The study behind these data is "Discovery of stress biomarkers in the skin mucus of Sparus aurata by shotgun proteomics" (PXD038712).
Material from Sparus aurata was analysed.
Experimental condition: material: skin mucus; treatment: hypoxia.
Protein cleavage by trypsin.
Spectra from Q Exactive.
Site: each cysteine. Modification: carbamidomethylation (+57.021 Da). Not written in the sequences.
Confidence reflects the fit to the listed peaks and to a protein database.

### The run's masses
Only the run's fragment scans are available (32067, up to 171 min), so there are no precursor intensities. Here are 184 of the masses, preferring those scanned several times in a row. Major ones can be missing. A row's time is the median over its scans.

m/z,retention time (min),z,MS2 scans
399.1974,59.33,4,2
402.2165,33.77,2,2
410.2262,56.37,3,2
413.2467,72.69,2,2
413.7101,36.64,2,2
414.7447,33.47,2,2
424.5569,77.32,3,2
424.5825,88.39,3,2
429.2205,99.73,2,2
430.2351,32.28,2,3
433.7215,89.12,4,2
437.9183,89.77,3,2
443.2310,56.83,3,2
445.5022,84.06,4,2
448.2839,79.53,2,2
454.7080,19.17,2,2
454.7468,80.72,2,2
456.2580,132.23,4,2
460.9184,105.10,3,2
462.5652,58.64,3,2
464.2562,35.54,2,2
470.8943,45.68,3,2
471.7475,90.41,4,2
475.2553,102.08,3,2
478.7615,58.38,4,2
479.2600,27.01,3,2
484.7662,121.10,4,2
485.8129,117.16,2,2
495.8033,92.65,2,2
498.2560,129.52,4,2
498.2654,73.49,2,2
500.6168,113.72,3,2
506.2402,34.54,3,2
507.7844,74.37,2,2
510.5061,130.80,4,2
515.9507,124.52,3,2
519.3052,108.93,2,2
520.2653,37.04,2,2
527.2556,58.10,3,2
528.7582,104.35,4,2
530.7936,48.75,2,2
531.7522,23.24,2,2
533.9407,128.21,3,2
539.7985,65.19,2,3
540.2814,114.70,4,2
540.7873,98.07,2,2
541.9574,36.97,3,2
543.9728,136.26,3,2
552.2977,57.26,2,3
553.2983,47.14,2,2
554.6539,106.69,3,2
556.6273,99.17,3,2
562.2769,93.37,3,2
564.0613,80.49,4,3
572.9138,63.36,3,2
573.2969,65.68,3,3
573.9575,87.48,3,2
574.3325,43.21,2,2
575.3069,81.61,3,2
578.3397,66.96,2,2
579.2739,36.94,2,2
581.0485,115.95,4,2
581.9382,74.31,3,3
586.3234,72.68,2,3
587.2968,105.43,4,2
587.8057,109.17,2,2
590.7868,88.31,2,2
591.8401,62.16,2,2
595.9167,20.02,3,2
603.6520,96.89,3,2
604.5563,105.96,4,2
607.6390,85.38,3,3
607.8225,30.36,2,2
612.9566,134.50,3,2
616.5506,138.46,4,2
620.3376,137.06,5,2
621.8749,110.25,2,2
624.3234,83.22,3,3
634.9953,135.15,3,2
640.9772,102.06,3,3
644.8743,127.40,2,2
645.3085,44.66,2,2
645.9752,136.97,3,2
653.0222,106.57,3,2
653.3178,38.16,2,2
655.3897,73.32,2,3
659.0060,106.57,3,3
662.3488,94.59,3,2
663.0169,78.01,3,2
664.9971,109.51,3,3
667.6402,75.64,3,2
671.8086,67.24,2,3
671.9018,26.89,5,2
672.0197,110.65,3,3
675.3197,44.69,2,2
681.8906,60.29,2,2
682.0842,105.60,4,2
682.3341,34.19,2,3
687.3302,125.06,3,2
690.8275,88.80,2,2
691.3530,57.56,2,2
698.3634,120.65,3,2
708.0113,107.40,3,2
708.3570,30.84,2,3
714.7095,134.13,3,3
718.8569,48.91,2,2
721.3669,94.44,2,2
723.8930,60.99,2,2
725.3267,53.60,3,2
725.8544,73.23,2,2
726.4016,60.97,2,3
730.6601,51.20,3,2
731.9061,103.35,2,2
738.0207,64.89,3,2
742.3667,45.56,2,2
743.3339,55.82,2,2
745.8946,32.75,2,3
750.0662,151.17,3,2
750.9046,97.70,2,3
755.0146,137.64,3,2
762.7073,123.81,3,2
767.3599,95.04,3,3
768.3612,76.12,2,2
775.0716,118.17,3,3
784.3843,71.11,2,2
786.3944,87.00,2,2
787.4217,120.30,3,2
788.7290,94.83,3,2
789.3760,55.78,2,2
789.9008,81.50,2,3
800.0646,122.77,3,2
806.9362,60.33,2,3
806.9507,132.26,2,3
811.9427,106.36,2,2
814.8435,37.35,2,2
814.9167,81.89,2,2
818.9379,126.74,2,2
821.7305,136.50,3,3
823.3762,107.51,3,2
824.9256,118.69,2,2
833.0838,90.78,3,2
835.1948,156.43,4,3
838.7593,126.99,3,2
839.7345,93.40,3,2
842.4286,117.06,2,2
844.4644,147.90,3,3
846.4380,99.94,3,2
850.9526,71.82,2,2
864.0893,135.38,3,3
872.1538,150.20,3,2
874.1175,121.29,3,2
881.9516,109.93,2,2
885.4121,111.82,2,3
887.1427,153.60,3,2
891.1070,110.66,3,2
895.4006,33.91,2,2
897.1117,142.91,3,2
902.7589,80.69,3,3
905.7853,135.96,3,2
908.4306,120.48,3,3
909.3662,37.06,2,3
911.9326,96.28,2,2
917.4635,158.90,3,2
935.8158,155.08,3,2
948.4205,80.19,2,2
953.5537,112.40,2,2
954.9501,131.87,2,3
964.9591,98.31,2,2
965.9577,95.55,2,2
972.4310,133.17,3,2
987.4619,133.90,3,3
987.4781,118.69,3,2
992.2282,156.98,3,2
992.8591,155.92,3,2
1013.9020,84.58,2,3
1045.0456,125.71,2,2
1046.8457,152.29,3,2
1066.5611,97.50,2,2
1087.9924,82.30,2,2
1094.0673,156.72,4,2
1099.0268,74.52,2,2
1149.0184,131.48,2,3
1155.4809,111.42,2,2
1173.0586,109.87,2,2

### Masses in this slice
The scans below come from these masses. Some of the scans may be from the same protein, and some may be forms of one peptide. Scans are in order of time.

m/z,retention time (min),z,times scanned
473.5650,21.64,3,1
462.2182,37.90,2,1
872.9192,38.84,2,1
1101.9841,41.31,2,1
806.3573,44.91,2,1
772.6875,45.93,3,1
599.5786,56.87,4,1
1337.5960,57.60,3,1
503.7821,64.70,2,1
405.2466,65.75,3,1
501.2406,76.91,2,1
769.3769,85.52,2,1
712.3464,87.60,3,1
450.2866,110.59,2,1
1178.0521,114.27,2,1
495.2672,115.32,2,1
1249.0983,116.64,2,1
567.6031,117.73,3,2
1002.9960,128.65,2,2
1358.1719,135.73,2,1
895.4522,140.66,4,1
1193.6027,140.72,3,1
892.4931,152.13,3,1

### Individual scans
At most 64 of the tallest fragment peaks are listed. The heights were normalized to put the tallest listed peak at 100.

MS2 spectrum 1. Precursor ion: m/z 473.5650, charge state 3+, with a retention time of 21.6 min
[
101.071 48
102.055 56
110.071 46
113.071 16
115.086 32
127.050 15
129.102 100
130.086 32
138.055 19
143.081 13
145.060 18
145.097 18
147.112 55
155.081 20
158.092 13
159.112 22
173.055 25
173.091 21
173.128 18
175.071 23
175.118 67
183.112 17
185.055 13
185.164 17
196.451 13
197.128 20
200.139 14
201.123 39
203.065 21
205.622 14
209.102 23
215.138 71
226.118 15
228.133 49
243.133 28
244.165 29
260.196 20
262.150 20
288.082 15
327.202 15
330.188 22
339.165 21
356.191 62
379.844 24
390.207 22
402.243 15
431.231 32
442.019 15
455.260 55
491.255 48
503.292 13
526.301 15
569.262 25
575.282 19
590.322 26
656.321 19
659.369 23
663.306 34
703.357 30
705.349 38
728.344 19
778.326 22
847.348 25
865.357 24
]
Best hit: VQQVVSDGDTQSR
Estimated probability: 99%
From: RRM domain-containing protein (LOC115591047, A0A671TNQ9)
Interpreted peaks: Q immonium 101.071 | y1-NH3 158.092 | y1 175.118 | a2 200.139 | b2 228.133 | y2 262.150 | int(DGD) 288.082 | int(QVV) 327.202 | b3-NH3 339.165 | b3 356.191 | y3 390.207 | b4 455.260 | y4 491.255 | y6 663.306 | y7 778.326 | y8-H2O 847.348 | y8 865.357

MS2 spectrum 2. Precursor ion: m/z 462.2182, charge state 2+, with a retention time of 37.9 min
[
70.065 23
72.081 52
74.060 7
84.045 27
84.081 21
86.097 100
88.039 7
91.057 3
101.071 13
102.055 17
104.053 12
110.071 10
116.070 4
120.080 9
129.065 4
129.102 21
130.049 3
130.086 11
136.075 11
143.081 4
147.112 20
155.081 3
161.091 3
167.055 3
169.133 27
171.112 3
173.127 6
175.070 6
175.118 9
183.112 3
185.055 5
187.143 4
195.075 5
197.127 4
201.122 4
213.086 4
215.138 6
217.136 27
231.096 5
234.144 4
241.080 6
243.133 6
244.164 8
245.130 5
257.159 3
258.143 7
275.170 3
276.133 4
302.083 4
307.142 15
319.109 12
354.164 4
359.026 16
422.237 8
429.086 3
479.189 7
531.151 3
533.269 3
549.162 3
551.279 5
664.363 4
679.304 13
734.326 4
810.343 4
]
Best hit: IMSLGDCK
Estimated probability: 99%
From: Alanine--tRNA ligase (AARS, A0A671VHR4)
Interpreted peaks: K-NH3 immonium 84.081 | L/I immonium 86.097 | D immonium 88.039 | M immonium 104.053 | y1-H2O 129.102 | y1-NH3 130.086 | y1 147.112 | a2 217.136 | b2 245.130 | int(SLG) 258.143 | y2 307.142 | y4 479.189 | y6 679.304 | y7 810.343

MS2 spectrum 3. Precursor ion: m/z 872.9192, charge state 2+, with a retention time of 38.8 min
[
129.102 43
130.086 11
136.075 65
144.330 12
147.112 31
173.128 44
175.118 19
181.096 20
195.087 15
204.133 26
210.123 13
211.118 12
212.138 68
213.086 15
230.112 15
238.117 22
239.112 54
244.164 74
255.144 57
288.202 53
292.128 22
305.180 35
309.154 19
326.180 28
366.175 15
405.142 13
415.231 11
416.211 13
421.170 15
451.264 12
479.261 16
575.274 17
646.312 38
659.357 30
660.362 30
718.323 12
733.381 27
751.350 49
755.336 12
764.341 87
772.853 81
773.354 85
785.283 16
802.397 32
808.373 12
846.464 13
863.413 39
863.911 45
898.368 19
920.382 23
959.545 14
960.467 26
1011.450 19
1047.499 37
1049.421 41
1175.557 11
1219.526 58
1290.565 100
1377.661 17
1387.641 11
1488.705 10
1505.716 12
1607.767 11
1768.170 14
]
Best hit: HTQCEELLTQAQTGK with an M+1 precursor
Estimated probability: 99%
From: ArfGAP with SH3 domain, ankyrin repeat and PH domain 2b (asap2b, A0A671VZ50)
Interpreted peaks: y1-H2O 129.102 | y1-NH3 130.086 | y1 147.112 | y2 204.133 | a2 211.118 | b2 239.112 | y3 305.180 | y4-H2O 415.231 | y4-NH3 416.211 | y7 733.381 | b6 785.283 | y8 846.464 | precursor-H2O++ 863.413 | precursor-H2O++ isotope 863.911 | b7 898.368 | y9 959.545 | b8 1011.450 | y12 1377.661 | y13 1505.716

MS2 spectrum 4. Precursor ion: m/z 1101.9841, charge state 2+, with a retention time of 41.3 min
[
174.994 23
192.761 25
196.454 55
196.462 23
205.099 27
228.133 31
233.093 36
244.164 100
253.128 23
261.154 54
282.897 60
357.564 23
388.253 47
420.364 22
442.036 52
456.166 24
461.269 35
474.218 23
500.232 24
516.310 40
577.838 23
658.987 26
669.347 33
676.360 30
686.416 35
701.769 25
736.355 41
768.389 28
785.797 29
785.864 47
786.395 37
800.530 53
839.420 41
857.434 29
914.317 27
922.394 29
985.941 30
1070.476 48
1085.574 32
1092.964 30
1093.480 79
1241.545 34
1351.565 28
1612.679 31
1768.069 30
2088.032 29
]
Best hit: TMETKDEQFEQCSQSLNK
Estimated probability: 90%
From: Bridging integrator 2b (bin2b, A0A671V3D0)
Interpreted peaks: a2 205.099 | b2 233.093 | y2 261.154 | y4 461.269 | int(ETKD) 474.218 | y6 676.360 | y16++ 985.941 | precursor-H2O++ 1092.964 | y9 1093.480 | y13 1612.679

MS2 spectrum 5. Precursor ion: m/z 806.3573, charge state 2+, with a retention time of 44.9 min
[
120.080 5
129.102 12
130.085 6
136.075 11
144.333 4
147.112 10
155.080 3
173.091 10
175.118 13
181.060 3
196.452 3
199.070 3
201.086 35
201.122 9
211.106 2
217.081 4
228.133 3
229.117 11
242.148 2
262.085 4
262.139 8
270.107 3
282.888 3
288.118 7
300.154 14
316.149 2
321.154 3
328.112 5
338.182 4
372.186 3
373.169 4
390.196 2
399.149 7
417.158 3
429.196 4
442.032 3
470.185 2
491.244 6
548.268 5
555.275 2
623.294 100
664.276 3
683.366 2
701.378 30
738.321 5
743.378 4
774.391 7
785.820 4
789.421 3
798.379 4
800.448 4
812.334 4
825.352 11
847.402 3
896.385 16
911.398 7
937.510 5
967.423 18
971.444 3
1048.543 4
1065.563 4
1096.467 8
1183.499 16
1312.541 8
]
Best hit: AEVESEAASDPGMYR
Estimated probability: 90%
From: tRNA (uracil(54)-C(5))-methyltransferase (TRMT2A, A0A671YJT8)
Interpreted peaks: Y immonium 136.075 | int(PG) 155.080 | a2 173.091 | y1 175.118 | int(ES-H2O) 199.070 | b2 201.086 | int(EV-CO) 201.122 | int(EV-H2O) 211.106 | int(ES) 217.081 | int(EV) 229.117 | int(DPG) 270.107 | int(SEA) 288.118 | b3 300.154 | int(VES) 316.149 | y2-NH3 321.154 | y2 338.182 | int(ESEA) 417.158 | b4 429.196 | y5 623.294 | y6 738.321 | y7 825.352 | y8 896.385 | y9 967.423 | y10 1096.467 | y11 1183.499 | y12 1312.541
Looks chimeric with: NM[Oxidation]EGVQHVPLTQDK/2 at m/z 806.39, with y1 147.112 | b2 262.085 | y2 262.139 | y3 390.196 | y4 491.244 | y6 701.378 | y7 800.448 | b7 812.334 | b8 911.398 | y8 937.510 | y9 1065.563

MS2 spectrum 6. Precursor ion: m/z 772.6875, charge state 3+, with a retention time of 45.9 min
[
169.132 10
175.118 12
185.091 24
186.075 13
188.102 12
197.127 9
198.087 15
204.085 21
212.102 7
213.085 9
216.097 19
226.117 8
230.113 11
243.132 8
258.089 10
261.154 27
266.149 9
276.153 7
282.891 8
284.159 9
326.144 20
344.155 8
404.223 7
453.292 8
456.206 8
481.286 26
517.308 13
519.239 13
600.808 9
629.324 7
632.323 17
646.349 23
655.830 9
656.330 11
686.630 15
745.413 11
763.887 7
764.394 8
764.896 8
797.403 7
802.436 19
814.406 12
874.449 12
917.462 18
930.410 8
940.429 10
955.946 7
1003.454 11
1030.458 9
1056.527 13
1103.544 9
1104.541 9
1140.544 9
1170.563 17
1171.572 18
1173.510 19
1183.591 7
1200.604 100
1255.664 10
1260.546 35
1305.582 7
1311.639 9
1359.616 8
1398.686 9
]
Best hit: AGRPVPSCDASDDADGVEIQTR
Estimated probability: 99%
From: DNA (cytosine-5-)-methyltransferase (DNMT3A, A0A671UVE2)
Interpreted peaks: y1 175.118 | y3 404.223 | a5 453.292 | b5 481.286 | y4 517.308 | y5-NH3 629.324 | y5 646.349 | y6 745.413 | y7 802.436 | y8 917.462 | b9 940.429 | y12 1305.582

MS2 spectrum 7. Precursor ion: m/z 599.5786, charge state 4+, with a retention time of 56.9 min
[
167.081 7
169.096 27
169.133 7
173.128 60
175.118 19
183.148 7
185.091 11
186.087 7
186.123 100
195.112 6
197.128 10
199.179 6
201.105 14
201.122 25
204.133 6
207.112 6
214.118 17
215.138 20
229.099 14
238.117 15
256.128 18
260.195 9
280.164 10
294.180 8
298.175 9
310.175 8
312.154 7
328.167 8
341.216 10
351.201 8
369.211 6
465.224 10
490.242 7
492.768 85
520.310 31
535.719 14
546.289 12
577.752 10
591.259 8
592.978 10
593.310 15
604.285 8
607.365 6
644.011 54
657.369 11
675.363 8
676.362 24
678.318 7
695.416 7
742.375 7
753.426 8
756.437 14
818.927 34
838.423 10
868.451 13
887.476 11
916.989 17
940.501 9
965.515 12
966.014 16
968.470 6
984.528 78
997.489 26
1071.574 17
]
Best hit: APSLPPPVPSHQTSRPPGPPPGPK
Estimated probability: 90%
From: ArfGAP with SH3 domain, ankyrin repeat and PH domain 2b (asap2b, A0A671VZ50)
Interpreted peaks: b2 169.096 | b3-H2O 238.117 | b3 256.128 | int(PSL-H2O) 280.164 | int(PPV) 294.180 | int(PSL) 298.175 | a4 341.216 | b4-H2O 351.201 | b4 369.211 | y16+++ 546.289 | y19+++ 644.011 | y20+++ 676.362 | y16++ 818.927 | y18++ 916.989 | y19++ 965.515 | y19++ isotope 966.014

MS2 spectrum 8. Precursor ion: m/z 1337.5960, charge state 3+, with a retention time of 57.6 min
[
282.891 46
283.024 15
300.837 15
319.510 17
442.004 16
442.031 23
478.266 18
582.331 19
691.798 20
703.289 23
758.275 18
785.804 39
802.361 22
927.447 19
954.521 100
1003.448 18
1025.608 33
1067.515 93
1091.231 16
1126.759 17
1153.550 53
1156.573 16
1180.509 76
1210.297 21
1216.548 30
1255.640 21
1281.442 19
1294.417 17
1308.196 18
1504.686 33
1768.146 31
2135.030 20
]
Best hit: SEAASQEVSNPSDSADSDVPPSPEQEN[Deamidated]VSDPPSEATKPK
Estimated probability: 50%
Competing matches: SEAASQEVSNPSDSADSDVPPSPEQ[Deamidated]ENVSDPPSEATKPK 5%
These differ only in where the modification sits.
From: Bridging integrator 2b (bin2b, A0A671V3D0), if the peptide is right
Interpreted peaks for the leading candidate: b7 703.289 | b8 802.361 | y17++ 927.447 | y9 954.521 | b10 1003.448 | y11 1156.573 | y12 1255.640 | y29++ 1504.686 | y20 2135.030

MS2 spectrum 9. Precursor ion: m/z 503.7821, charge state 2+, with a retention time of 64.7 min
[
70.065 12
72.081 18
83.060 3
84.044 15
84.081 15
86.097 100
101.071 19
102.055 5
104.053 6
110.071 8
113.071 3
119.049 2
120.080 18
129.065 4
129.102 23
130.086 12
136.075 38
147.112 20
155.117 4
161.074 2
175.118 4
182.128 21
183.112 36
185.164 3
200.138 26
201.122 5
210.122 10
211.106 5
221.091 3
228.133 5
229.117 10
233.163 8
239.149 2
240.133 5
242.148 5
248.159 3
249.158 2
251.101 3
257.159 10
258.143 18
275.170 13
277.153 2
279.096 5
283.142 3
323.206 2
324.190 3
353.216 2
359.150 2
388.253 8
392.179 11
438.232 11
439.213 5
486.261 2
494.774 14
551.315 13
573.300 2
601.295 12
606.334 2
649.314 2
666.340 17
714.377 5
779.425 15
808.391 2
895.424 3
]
Best hit: QVLDYLQK
Estimated probability: 99%
From: Cytosolic non-specific dipeptidase (CNDP2, A0A671W6L7)
Interpreted peaks: V immonium 72.081 | Q-NH3 immonium 84.044 | K-NH3 immonium 84.081 | L/I immonium 86.097 | a1 101.071 | y1-H2O 129.102 | y1-NH3 130.086 | Y immonium 136.075 | y1 147.112 | a2 200.138 | int(LD-CO) 201.122 | b2-H2O 210.122 | b2-NH3 211.106 | b2 228.133 | int(LD) 229.117 | int(LQ) 242.148 | int(YL-CO) 249.158 | int(DY-CO) 251.101 | y2-H2O 257.159 | y2-NH3 258.143 | y2 275.170 | int(YL) 277.153 | int(DY) 279.096 | b3-H2O 323.206 | b3-NH3 324.190 | y3 388.253 | int(LDY) 392.179 | b4-H2O 438.232 | b4-NH3 439.213 | precursor-H2O++ 494.774 | y4 551.315 | b5-H2O 601.295 | y5-NH3 649.314 | y5 666.340 | b6-H2O 714.377 | y6 779.425

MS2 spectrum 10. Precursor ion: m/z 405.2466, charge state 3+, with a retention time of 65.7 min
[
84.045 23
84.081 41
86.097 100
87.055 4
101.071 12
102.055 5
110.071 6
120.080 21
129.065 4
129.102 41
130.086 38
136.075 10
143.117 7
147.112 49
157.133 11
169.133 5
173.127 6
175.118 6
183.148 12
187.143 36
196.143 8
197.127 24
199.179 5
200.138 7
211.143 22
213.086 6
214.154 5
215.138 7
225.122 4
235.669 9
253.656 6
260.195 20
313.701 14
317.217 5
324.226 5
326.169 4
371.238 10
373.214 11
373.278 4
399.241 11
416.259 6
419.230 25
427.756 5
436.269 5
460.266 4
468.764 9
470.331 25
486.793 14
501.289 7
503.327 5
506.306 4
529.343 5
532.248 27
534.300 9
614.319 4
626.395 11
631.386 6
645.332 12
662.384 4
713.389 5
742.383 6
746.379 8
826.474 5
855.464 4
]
Best hit: QLTQLRDVLK
Estimated probability: 99%
From: ArfGAP with SH3 domain, ankyrin repeat and PH domain 2b (asap2b, A0A671VZ50)
Interpreted peaks: Q-NH3 immonium 84.045 | K-NH3 immonium 84.081 | L/I immonium 86.097 | a1 101.071 | y1-H2O 129.102 | y1-NH3 130.086 | y1 147.112 | a2 214.154 | b2-NH3 225.122 | y2 260.195 | b3-NH3 326.169 | precursor-H2O+++ 399.241 | b7-H2O++ 419.230 | y7-NH3++ 427.756 | y7++ 436.269 | b8-H2O++ 468.764 | y8++ 486.793 | b7 855.464

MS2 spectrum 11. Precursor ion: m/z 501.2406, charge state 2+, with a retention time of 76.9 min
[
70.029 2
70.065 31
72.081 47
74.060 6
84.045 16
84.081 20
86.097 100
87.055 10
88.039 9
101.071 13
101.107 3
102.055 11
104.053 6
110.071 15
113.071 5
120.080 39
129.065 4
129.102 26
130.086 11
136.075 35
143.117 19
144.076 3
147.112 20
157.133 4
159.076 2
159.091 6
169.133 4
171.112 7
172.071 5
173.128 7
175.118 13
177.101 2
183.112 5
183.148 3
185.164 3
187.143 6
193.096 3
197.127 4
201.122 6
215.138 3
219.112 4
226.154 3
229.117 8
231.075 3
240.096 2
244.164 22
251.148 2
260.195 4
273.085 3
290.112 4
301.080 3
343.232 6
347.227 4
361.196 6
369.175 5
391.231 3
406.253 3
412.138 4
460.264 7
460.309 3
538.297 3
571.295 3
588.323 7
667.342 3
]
Best hit: NGYEFFPK
Estimated probability: 99%
From: Tripeptidyl-peptidase 2 (TPP2, A0A671TKE1)
Interpreted peaks: P immonium 70.065 | E-H2O immonium 84.045 | K-NH3 immonium 84.081 | a1 87.055 | K immonium 101.107 | E immonium 102.055 | F immonium 120.080 | y1-H2O 129.102 | y1-NH3 130.086 | Y immonium 136.075 | a2 144.076 | y1 147.112 | b2 172.071 | y2-H2O 226.154 | y2 244.164 | y3 391.231 | y4 538.297 | y5 667.342

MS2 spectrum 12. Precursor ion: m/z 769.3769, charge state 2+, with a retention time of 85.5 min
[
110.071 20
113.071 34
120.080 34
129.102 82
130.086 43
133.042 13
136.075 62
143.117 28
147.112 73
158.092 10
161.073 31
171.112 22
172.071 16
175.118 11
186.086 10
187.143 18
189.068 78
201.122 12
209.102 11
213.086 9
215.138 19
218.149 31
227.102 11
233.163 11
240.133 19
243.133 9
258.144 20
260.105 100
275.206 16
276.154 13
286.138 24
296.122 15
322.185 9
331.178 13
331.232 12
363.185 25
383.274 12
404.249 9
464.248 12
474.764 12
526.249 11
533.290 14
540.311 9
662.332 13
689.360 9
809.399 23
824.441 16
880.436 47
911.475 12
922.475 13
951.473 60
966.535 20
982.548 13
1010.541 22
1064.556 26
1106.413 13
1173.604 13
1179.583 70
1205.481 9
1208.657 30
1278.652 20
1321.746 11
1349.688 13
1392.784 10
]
Best hit: GMAVDLAAFEEEKK
Estimated probability: 90%
From: Alanine--tRNA ligase (AARS, A0A671VHR4)
Interpreted peaks: F immonium 120.080 | y1-H2O 129.102 | y1-NH3 130.086 | int(AV-CO) 143.117 | y1 147.112 | a2 161.073 | int(AV) 171.112 | b2 189.068 | int(EK-H2O) 240.133 | int(EK) 258.144 | b3 260.105 | y2 275.206 | int(AVD) 286.138 | y3 404.249 | y4 533.290 | y5 662.332 | y6 809.399 | y7 880.436 | y8 951.473 | y9 1064.556 | y10 1179.583 | y11 1278.652 | y12 1349.688
Looks chimeric with: RLIPGAGATEIELAK/2 at m/z 769.95, with y2 218.149 | y3 331.232 | b3 383.274 | b10 966.535 | b12 1208.657 | b13 1321.746 | b14 1392.784

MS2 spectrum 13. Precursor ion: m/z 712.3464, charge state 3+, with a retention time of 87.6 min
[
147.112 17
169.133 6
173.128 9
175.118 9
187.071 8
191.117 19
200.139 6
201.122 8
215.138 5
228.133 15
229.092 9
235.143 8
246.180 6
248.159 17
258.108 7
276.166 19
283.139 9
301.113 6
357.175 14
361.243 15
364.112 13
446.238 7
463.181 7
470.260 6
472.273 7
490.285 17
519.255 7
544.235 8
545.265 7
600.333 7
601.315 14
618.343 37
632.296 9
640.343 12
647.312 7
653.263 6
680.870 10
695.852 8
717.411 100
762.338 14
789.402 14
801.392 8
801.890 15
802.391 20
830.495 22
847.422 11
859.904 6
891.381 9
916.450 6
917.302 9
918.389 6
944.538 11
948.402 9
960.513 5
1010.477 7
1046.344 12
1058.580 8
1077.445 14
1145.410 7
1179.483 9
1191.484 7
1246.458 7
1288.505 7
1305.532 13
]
Best hit: AFKGDQDEGENNIVQELTK
Estimated probability: 99%
From: ArfGAP with SH3 domain, ankyrin repeat and PH domain 2b (asap2b, A0A671VZ50)
Interpreted peaks: y1 147.112 | int(EG) 187.071 | a2 191.117 | int(NI-CO) 200.139 | int(LT) 215.138 | int(NI) 228.133 | int(NN) 229.092 | y2 248.159 | int(QE) 258.108 | int(GDQ) 301.113 | int(VQE) 357.175 | y3 361.243 | int(IVQE) 470.260 | y4-H2O 472.273 | y4 490.285 | b5 519.255 | y5-H2O 600.333 | y5-NH3 601.315 | y5 618.343 | b6 647.312 | b12++ 653.263 | y6 717.411 | b7 762.338 | y7 830.495 | b8 891.381 | y8 944.538 | b9 948.402 | y9 1058.580 | b10 1077.445 | b11 1191.484 | b12-NH3 1288.505 | b12 1305.532

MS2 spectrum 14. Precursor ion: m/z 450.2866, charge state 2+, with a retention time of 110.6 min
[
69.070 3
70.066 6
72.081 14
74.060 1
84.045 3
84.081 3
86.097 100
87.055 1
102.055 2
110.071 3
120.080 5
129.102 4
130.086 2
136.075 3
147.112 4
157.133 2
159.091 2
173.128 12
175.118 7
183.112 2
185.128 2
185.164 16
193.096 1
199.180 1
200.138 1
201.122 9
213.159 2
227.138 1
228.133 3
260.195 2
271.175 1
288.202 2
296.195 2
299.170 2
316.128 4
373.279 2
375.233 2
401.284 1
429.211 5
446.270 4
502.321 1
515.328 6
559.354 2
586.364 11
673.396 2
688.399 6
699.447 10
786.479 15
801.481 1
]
Best hit: ISLANLLR
Estimated probability: 90%
Competing matches: ISLANIIR 10%
I/L variants: identical fragment masses.
From: Mitochondrial peptide methionine sulfoxide reductase (msraa, A0A671UEN8)
Interpreted peaks for the leading candidate: L/I immonium 86.097 | N immonium 87.055 | int(LA-CO) 157.133 | a2 173.128 | y1 175.118 | b2-H2O 183.112 | int(LA) 185.128 | int(NL-CO) 200.138 | b2 201.122 | int(NL) 228.133 | y2-NH3 271.175 | y2 288.202 | b3-H2O 296.195 | int(LAN) 299.170 | y3 401.284 | y4 515.328 | y5 586.364 | y6 699.447 | y7 786.479

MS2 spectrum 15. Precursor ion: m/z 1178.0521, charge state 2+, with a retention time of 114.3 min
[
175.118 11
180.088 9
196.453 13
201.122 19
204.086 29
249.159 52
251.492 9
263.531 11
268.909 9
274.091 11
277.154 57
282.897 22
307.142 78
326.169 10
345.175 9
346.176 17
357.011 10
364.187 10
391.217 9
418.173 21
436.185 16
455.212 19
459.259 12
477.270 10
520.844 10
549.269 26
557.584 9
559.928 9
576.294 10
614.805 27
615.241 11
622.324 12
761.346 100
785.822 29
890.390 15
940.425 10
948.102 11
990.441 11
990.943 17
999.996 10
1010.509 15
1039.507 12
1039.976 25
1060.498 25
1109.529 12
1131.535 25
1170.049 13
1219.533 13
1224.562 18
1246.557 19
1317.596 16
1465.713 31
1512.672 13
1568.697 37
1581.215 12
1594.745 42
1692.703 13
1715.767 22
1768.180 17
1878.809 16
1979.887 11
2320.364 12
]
Best hit: LYVTYFGGHADAGLEPDLECK
Estimated probability: 99%
From: Alanine--tRNA ligase (AARS, A0A671VHR4)
Interpreted peaks: int(VT) 201.122 | a2 249.159 | b2 277.154 | y2 307.142 | int(PDL) 326.169 | int(YVT-H2O) 346.176 | int(YVT) 364.187 | y3-H2O 418.173 | y3 436.185 | int(LEPD) 455.212 | b4-H2O 459.259 | b4 477.270 | y4 549.269 | int(PDLEC) 615.241 | b5-H2O 622.324 | y6 761.346 | y7 890.390 | y18++ 990.441 | y18++ isotope 990.943 | y19++ 1039.976 | y9 1060.498 | b10 1109.529 | y10 1131.535 | b11 1224.562 | y11 1246.557 | y12 1317.596 | b14 1465.713 | y15 1568.697 | b15 1594.745 | y16 1715.767 | y17 1878.809 | y18 1979.887

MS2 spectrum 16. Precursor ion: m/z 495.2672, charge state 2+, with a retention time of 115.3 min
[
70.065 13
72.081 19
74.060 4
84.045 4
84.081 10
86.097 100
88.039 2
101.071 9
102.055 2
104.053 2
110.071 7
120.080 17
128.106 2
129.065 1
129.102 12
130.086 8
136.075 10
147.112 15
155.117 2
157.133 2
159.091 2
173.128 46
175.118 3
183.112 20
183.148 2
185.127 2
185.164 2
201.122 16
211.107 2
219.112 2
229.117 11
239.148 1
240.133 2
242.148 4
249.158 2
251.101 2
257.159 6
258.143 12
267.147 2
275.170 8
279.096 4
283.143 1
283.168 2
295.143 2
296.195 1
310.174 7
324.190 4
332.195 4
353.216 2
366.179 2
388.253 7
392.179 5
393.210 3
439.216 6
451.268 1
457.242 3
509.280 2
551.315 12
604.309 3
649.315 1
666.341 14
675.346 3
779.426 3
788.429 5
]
Against scan 9, the neutral mass is about 17.03 Da lighter. Recurring here: that scan's y1, y2, y3, y4, y5 and y6. Shifted by that mass: that scan's b2 to 211.107.
Best hit: [Gln->pyro-Glu]-QVLDYLQK
Estimated probability: 99%
From: Cytosolic non-specific dipeptidase (CNDP2, A0A671W6L7)
Interpreted peaks: V immonium 72.081 | a1 84.045 | K-NH3 immonium 84.081 | L/I immonium 86.097 | D immonium 88.039 | Q immonium 101.071 | y1-H2O 129.102 | y1-NH3 130.086 | Y immonium 136.075 | y1 147.112 | a2 183.112 | int(LD-CO) 201.122 | b2 211.107 | int(LD) 229.117 | int(LQ) 242.148 | int(DY-CO) 251.101 | y2-H2O 257.159 | y2-NH3 258.143 | y2 275.170 | int(DY) 279.096 | a3 296.195 | b3 324.190 | y3 388.253 | int(LDY) 392.179 | b4 439.216 | y4 551.315 | y5-NH3 649.315 | y5 666.341 | y6 779.426

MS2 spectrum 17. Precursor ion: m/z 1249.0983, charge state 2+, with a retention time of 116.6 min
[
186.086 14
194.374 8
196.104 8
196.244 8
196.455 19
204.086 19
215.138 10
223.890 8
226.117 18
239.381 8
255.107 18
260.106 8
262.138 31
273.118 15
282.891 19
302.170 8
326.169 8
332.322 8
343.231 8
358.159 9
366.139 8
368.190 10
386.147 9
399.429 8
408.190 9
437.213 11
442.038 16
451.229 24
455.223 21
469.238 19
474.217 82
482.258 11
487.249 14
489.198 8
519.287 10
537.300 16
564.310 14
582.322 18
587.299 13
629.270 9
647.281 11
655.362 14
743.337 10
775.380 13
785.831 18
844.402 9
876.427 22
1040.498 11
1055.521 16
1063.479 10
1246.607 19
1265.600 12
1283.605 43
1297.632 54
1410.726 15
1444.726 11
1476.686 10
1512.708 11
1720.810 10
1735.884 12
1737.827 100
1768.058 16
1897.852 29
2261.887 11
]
Best hit: ANSITLCPGATQPFYTTSLPDDK
Estimated probability: 99%
From: Tripeptidyl-peptidase 2 (TPP2, A0A671TKE1)
Interpreted peaks: b2 186.086 | int(IT) 215.138 | int(QP) 226.117 | b3-H2O 255.107 | y2 262.138 | b3 273.118 | int(SIT) 302.170 | int(LPD) 326.169 | b4-H2O 368.190 | int(CPGA) 386.147 | int(PFY) 408.190 | int(PGATQ) 455.223 | b5-H2O 469.238 | y4 474.217 | b5 487.249 | b6-H2O 582.322 | y5 587.299 | b7-NH3 743.337 | y7 775.380 | y8 876.427 | y11-H2O 1265.600 | y11 1283.605 | y13 1512.708 | y16-NH3 1720.810 | y16 1737.827 | y17 1897.852

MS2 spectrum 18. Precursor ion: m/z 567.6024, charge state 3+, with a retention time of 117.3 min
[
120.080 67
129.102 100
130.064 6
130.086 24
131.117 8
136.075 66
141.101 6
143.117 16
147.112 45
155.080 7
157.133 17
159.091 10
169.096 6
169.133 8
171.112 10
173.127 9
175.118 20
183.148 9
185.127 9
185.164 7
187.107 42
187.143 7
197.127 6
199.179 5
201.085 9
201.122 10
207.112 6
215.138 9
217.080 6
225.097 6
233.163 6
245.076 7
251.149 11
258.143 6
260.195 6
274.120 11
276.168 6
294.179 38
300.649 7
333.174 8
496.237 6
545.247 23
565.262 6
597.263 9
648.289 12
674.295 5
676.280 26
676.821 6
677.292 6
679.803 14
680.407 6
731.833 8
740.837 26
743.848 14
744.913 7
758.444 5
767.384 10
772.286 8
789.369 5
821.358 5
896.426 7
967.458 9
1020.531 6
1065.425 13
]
Best hit: DVKDEFAEAMRDFK
Estimated probability: 99%
From: Tripeptidyl-peptidase 2 (TPP2, A0A671TKE1)
Interpreted peaks: F immonium 120.080 | y1-H2O 129.102 | y1-NH3 130.086 | y1 147.112 | a2 187.107 | y2-H2O 276.168 | y2 294.179 | y12+++ 496.237 | y11++ 679.803 | y12++ 743.848 | y6 767.384 | y7 896.426 | y8 967.458

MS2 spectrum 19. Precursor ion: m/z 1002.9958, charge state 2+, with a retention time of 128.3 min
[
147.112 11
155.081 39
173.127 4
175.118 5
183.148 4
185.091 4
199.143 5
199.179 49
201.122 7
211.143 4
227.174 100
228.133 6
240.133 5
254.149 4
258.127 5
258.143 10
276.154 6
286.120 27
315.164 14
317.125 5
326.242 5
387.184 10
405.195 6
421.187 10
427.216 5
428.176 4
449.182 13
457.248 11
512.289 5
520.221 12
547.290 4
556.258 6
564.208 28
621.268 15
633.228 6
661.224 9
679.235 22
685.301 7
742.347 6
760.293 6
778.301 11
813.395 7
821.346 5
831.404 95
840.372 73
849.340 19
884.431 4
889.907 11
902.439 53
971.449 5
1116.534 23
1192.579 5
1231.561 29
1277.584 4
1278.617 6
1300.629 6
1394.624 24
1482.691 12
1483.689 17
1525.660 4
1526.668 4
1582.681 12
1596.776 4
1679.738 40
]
Best hit: ILVPGMYDDVAPLTDEEK
Estimated probability: 99%
From: Cytosolic non-specific dipeptidase (CNDP2, A0A671W6L7)
Interpreted peaks: y1 147.112 | int(PG) 155.081 | int(PL-CO) 183.148 | a2 199.179 | int(PL) 211.143 | b2 227.174 | int(VPG) 254.149 | y2-H2O 258.143 | y2 276.154 | int(PGM) 286.120 | b3 326.242 | y3-H2O 387.184 | y3 405.195 | int(PLTD) 427.216 | int(PGMY) 449.182 | y4 520.221 | int(PLTDE) 556.258 | int(PGMYD) 564.208 | y5 621.268 | int(PGMYDD) 679.235 | int(PLTDEE) 685.301 | y7-H2O 813.395 | y7 831.404 | y15++ 840.372 | y8-H2O 884.431 | y16++ 889.907 | y8 902.439 | y10 1116.534 | y11 1231.561 | y12 1394.624 | y13 1525.660 | y13 isotope 1526.668 | y14 1582.681 | y15 1679.738

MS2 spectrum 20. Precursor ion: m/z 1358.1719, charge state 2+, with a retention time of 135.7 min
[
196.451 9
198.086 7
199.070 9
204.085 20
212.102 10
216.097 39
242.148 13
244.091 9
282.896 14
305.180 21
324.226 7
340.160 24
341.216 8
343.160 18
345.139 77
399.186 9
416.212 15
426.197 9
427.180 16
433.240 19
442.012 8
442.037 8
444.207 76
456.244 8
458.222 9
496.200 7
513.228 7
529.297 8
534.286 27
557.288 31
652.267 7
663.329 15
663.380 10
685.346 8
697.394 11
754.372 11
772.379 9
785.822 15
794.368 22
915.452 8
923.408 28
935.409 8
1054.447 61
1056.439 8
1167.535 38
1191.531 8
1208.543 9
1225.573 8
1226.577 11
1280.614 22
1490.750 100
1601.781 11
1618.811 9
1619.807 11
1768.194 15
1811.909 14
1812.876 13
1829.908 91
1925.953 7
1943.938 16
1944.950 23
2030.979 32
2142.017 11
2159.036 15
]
Best hit: TNEVIQSNPNQPLLIMEMETGASAK
Estimated probability: 99%
From: Alanine--tRNA ligase (AARS, A0A671VHR4)
Interpreted peaks: b2-H2O 198.086 | b2-NH3 199.070 | int(NP) 212.102 | b2 216.097 | int(IQ) 242.148 | int(NE) 244.091 | y3 305.180 | int(PLL) 324.226 | int(PNQ) 340.160 | int(VIQ) 341.216 | int(NEV) 343.160 | b3 345.139 | y5-NH3 416.212 | b4-H2O 426.197 | b4-NH3 427.180 | y5 433.240 | b4 444.207 | int(NEVI) 456.244 | a5 529.297 | y6 534.286 | b5 557.288 | y7 663.329 | int(PNQPLL) 663.380 | b6 685.346 | int(PLLIME) 697.394 | b7-H2O 754.372 | b7 772.379 | y8 794.368 | y17++ 915.452 | y9 923.408 | y10 1054.447 | y11 1167.535 | b11-NH3 1208.543 | b11 1225.573 | b11 isotope 1226.577 | y12 1280.614 | y14 1490.750 | y15-NH3 1601.781 | y15 1618.811 | y15 isotope 1619.807 | y17-H2O 1811.909 | y17-NH3 1812.876 | y17 1829.908 | y18-H2O 1925.953 | y18 1943.938 | y18 isotope 1944.950 | y19 2030.979 | y20-NH3 2142.017 | y20 2159.036

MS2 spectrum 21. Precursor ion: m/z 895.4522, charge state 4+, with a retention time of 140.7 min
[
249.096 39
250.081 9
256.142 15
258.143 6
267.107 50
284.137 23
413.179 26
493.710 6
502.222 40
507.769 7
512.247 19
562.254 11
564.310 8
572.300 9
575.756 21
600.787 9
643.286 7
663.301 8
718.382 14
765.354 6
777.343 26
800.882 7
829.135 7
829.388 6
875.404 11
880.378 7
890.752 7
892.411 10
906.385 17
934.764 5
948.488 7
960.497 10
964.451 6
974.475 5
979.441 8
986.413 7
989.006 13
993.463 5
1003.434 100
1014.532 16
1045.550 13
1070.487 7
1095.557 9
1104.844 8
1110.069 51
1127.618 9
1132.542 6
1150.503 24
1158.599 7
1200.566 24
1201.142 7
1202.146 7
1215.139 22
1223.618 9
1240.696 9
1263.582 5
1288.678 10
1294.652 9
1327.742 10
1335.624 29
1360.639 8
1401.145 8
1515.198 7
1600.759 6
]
Best hit: GIYLRDPAQILSPSDHGVGIEPIFPENTGNSER
Estimated probability: 99%
From: Tripeptidyl-peptidase 2 (TPP2, A0A671TKE1)
Interpreted peaks: y9-NH3++ 493.710 | y9++ 502.222 | b9++ 507.769 | y5 562.254 | b10++ 564.310 | y10++ 575.756 | y6 663.301 | b6 718.382 | y7 777.343 | y8 906.385 | b18++ 960.497 | y9-NH3 986.413 | b19++ 989.006 | y9 1003.434 | b9 1014.532 | b20++ 1045.550 | b21++ 1110.069 | b10 1127.618 | y10 1150.503 | b22++ 1158.599 | b23++ 1215.139 | b11 1240.696 | y11 1263.582 | b24++ 1288.678 | y12 1360.639

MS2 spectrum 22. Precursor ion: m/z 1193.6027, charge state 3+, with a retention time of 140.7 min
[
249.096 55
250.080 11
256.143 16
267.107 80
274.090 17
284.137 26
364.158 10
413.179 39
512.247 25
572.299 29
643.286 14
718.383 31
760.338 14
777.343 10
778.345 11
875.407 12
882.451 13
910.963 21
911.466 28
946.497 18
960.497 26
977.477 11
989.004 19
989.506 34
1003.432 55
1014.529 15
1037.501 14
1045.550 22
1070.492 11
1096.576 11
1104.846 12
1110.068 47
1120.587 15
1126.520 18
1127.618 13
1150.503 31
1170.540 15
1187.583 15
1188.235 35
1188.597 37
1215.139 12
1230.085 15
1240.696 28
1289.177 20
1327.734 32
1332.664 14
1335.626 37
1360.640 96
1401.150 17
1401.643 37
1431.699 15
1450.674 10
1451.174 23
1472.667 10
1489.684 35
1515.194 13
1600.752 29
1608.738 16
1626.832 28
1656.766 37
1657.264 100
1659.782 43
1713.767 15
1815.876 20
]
Same neutral mass as scan 21, at another charge and at about the same time. Recurring here: scan 21's b19++, b20++, b21++, b23++, y7, y9, y10 and y12.
Best hit: GIYLRDPAQILSPSDHGVGIEPIFPENTGNSER
Estimated probability: 90%
From: Tripeptidyl-peptidase 2 (TPP2, A0A671TKE1)
Interpreted peaks: b6 718.383 | y7 777.343 | b16++ 882.451 | b17++ 910.963 | b17++ isotope 911.466 | b18++ 960.497 | b19++ 989.004 | b19++ isotope 989.506 | y9 1003.432 | b9 1014.529 | b20++ 1045.550 | b21++ 1110.068 | y21++ 1126.520 | b10 1127.618 | y10 1150.503 | precursor-H2O+++ 1187.583 | b23++ 1215.139 | b11 1240.696 | b12 1327.734 | y12 1360.640 | y13-NH3 1472.667 | y13 1489.684 | b15 1626.832 | y15 1659.782 | y17 1815.876

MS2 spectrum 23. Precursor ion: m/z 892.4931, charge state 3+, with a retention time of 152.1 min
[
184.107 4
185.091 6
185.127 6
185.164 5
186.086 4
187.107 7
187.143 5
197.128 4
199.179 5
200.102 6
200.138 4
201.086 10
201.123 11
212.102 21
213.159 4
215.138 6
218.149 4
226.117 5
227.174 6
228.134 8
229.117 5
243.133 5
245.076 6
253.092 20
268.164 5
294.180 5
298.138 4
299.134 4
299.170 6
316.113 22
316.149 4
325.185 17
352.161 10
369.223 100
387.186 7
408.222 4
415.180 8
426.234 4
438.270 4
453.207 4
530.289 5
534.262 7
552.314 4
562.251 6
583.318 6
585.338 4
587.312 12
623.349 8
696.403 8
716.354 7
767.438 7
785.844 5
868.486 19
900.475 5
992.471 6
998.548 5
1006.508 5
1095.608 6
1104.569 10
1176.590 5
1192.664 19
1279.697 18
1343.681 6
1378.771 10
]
Best hit: AEDVFPNILNALVSPNITAIVDPPR
Estimated probability: 90%
From: tRNA (uracil(54)-C(5))-methyltransferase (TRMT2A, A0A671YJT8)
Interpreted peaks: int(PN-CO) 184.107 | int(SP) 185.091 | int(AL) 185.127 | int(LV-CO) 185.164 | int(NA) 186.086 | int(VS) 187.107 | int(IT-CO) 187.143 | int(IT-H2O) 197.128 | int(IL-CO) 199.179 | int(NI-CO) 200.138 | b2 201.086 | int(PN) 212.102 | int(LV) 213.159 | int(IT) 215.138 | int(IL) 227.174 | int(NI) 228.134 | int(ED) 245.076 | int(SPN) 299.134 | int(LNA) 299.170 | b3 316.113 | int(PNI) 325.185 | y3 369.223 | a4 387.186 | b4 415.180 | y8-NH3++ 426.234 | int(PNIL) 438.270 | int(PNILN) 552.314 | b5 562.251 | y5 583.318 | int(PNILNA) 623.349 | y6 696.403 | y7 767.438 | y8 868.486 | y10 1095.608 | y11 1192.664 | y12 1279.697 | y13 1378.771

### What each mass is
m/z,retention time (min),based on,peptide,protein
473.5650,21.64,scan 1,VQQVVSDGDTQSR,RRM domain-containing protein (A0A671TNQ9)
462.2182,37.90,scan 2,IMSLGDCK,AARS
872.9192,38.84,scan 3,HTQCEELLTQAQTGK with an M+1 precursor,asap2b
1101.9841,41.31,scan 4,TMETKDEQFEQCSQSLNK,bin2b
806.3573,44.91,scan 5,AEVESEAASDPGMYR,TRMT2A
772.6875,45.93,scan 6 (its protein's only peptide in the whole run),AGRPVPSCDASDDADGVEIQTR,DNMT3A (rests on one peptide)
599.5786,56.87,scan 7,APSLPPPVPSHQTSRPPGPPPGPK,asap2b
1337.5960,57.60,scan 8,SEAASQEVSNPSDSADSDVPPSPEQEN[Deamidated]VSDPPSEATKPK (only a guess),"bin2b, if the peptide is right"
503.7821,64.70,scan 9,QVLDYLQK,CNDP2
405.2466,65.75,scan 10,QLTQLRDVLK,asap2b
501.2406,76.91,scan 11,NGYEFFPK,TPP2
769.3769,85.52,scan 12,GMAVDLAAFEEEKK,AARS
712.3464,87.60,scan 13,AFKGDQDEGENNIVQELTK,asap2b
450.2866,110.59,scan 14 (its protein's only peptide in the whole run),ISLANLLR,msraa (rests on one peptide)
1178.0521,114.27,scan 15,LYVTYFGGHADAGLEPDLECK,AARS
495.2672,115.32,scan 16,[Gln->pyro-Glu]-QVLDYLQK,CNDP2
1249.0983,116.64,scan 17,ANSITLCPGATQPFYTTSLPDDK,TPP2
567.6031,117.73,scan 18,DVKDEFAEAMRDFK,TPP2
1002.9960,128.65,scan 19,ILVPGMYDDVAPLTDEEK,CNDP2
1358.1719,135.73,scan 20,TNEVIQSNPNQPLLIMEMETGASAK,AARS
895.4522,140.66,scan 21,GIYLRDPAQILSPSDHGVGIEPIFPENTGNSER,TPP2
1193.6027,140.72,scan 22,GIYLRDPAQILSPSDHGVGIEPIFPENTGNSER,TPP2
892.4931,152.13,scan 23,AEDVFPNILNALVSPNITAIVDPPR,TRMT2A

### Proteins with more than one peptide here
- Scans 2, 12, 15 and 20: 4 peptides of Alanine--tRNA ligase (AARS, A0A671VHR4). These scans cover residues 141-161, 405-412, 441-454 and 853-877 of its 974 residues.
- Scans 3, 7, 10 and 13: 4 peptides of ArfGAP with SH3 domain, ankyrin repeat and PH domain 2b (asap2b, A0A671VZ50). These scans cover residues 265-274, 403-421, 666-680 and 884-907 of its 1019 residues.
- Scans 5 and 23: 2 peptides of tRNA (uracil(54)-C(5))-methyltransferase (TRMT2A, A0A671YJT8). These scans cover residues 40-54 and 502-526 of its 619 residues.
- Scans 9, 16 and 19: 2 peptides of Cytosolic non-specific dipeptidase (CNDP2, A0A671W6L7). These scans cover residues 257-274 and 356-363 of its 474 residues.
- Scans 11, 17, 18, 21 and 22: 4 peptides of Tripeptidyl-peptidase 2 (TPP2, A0A671TKE1). These scans cover residues 116-123, 533-565, 937-959 and 1030-1043 of its 1335 residues.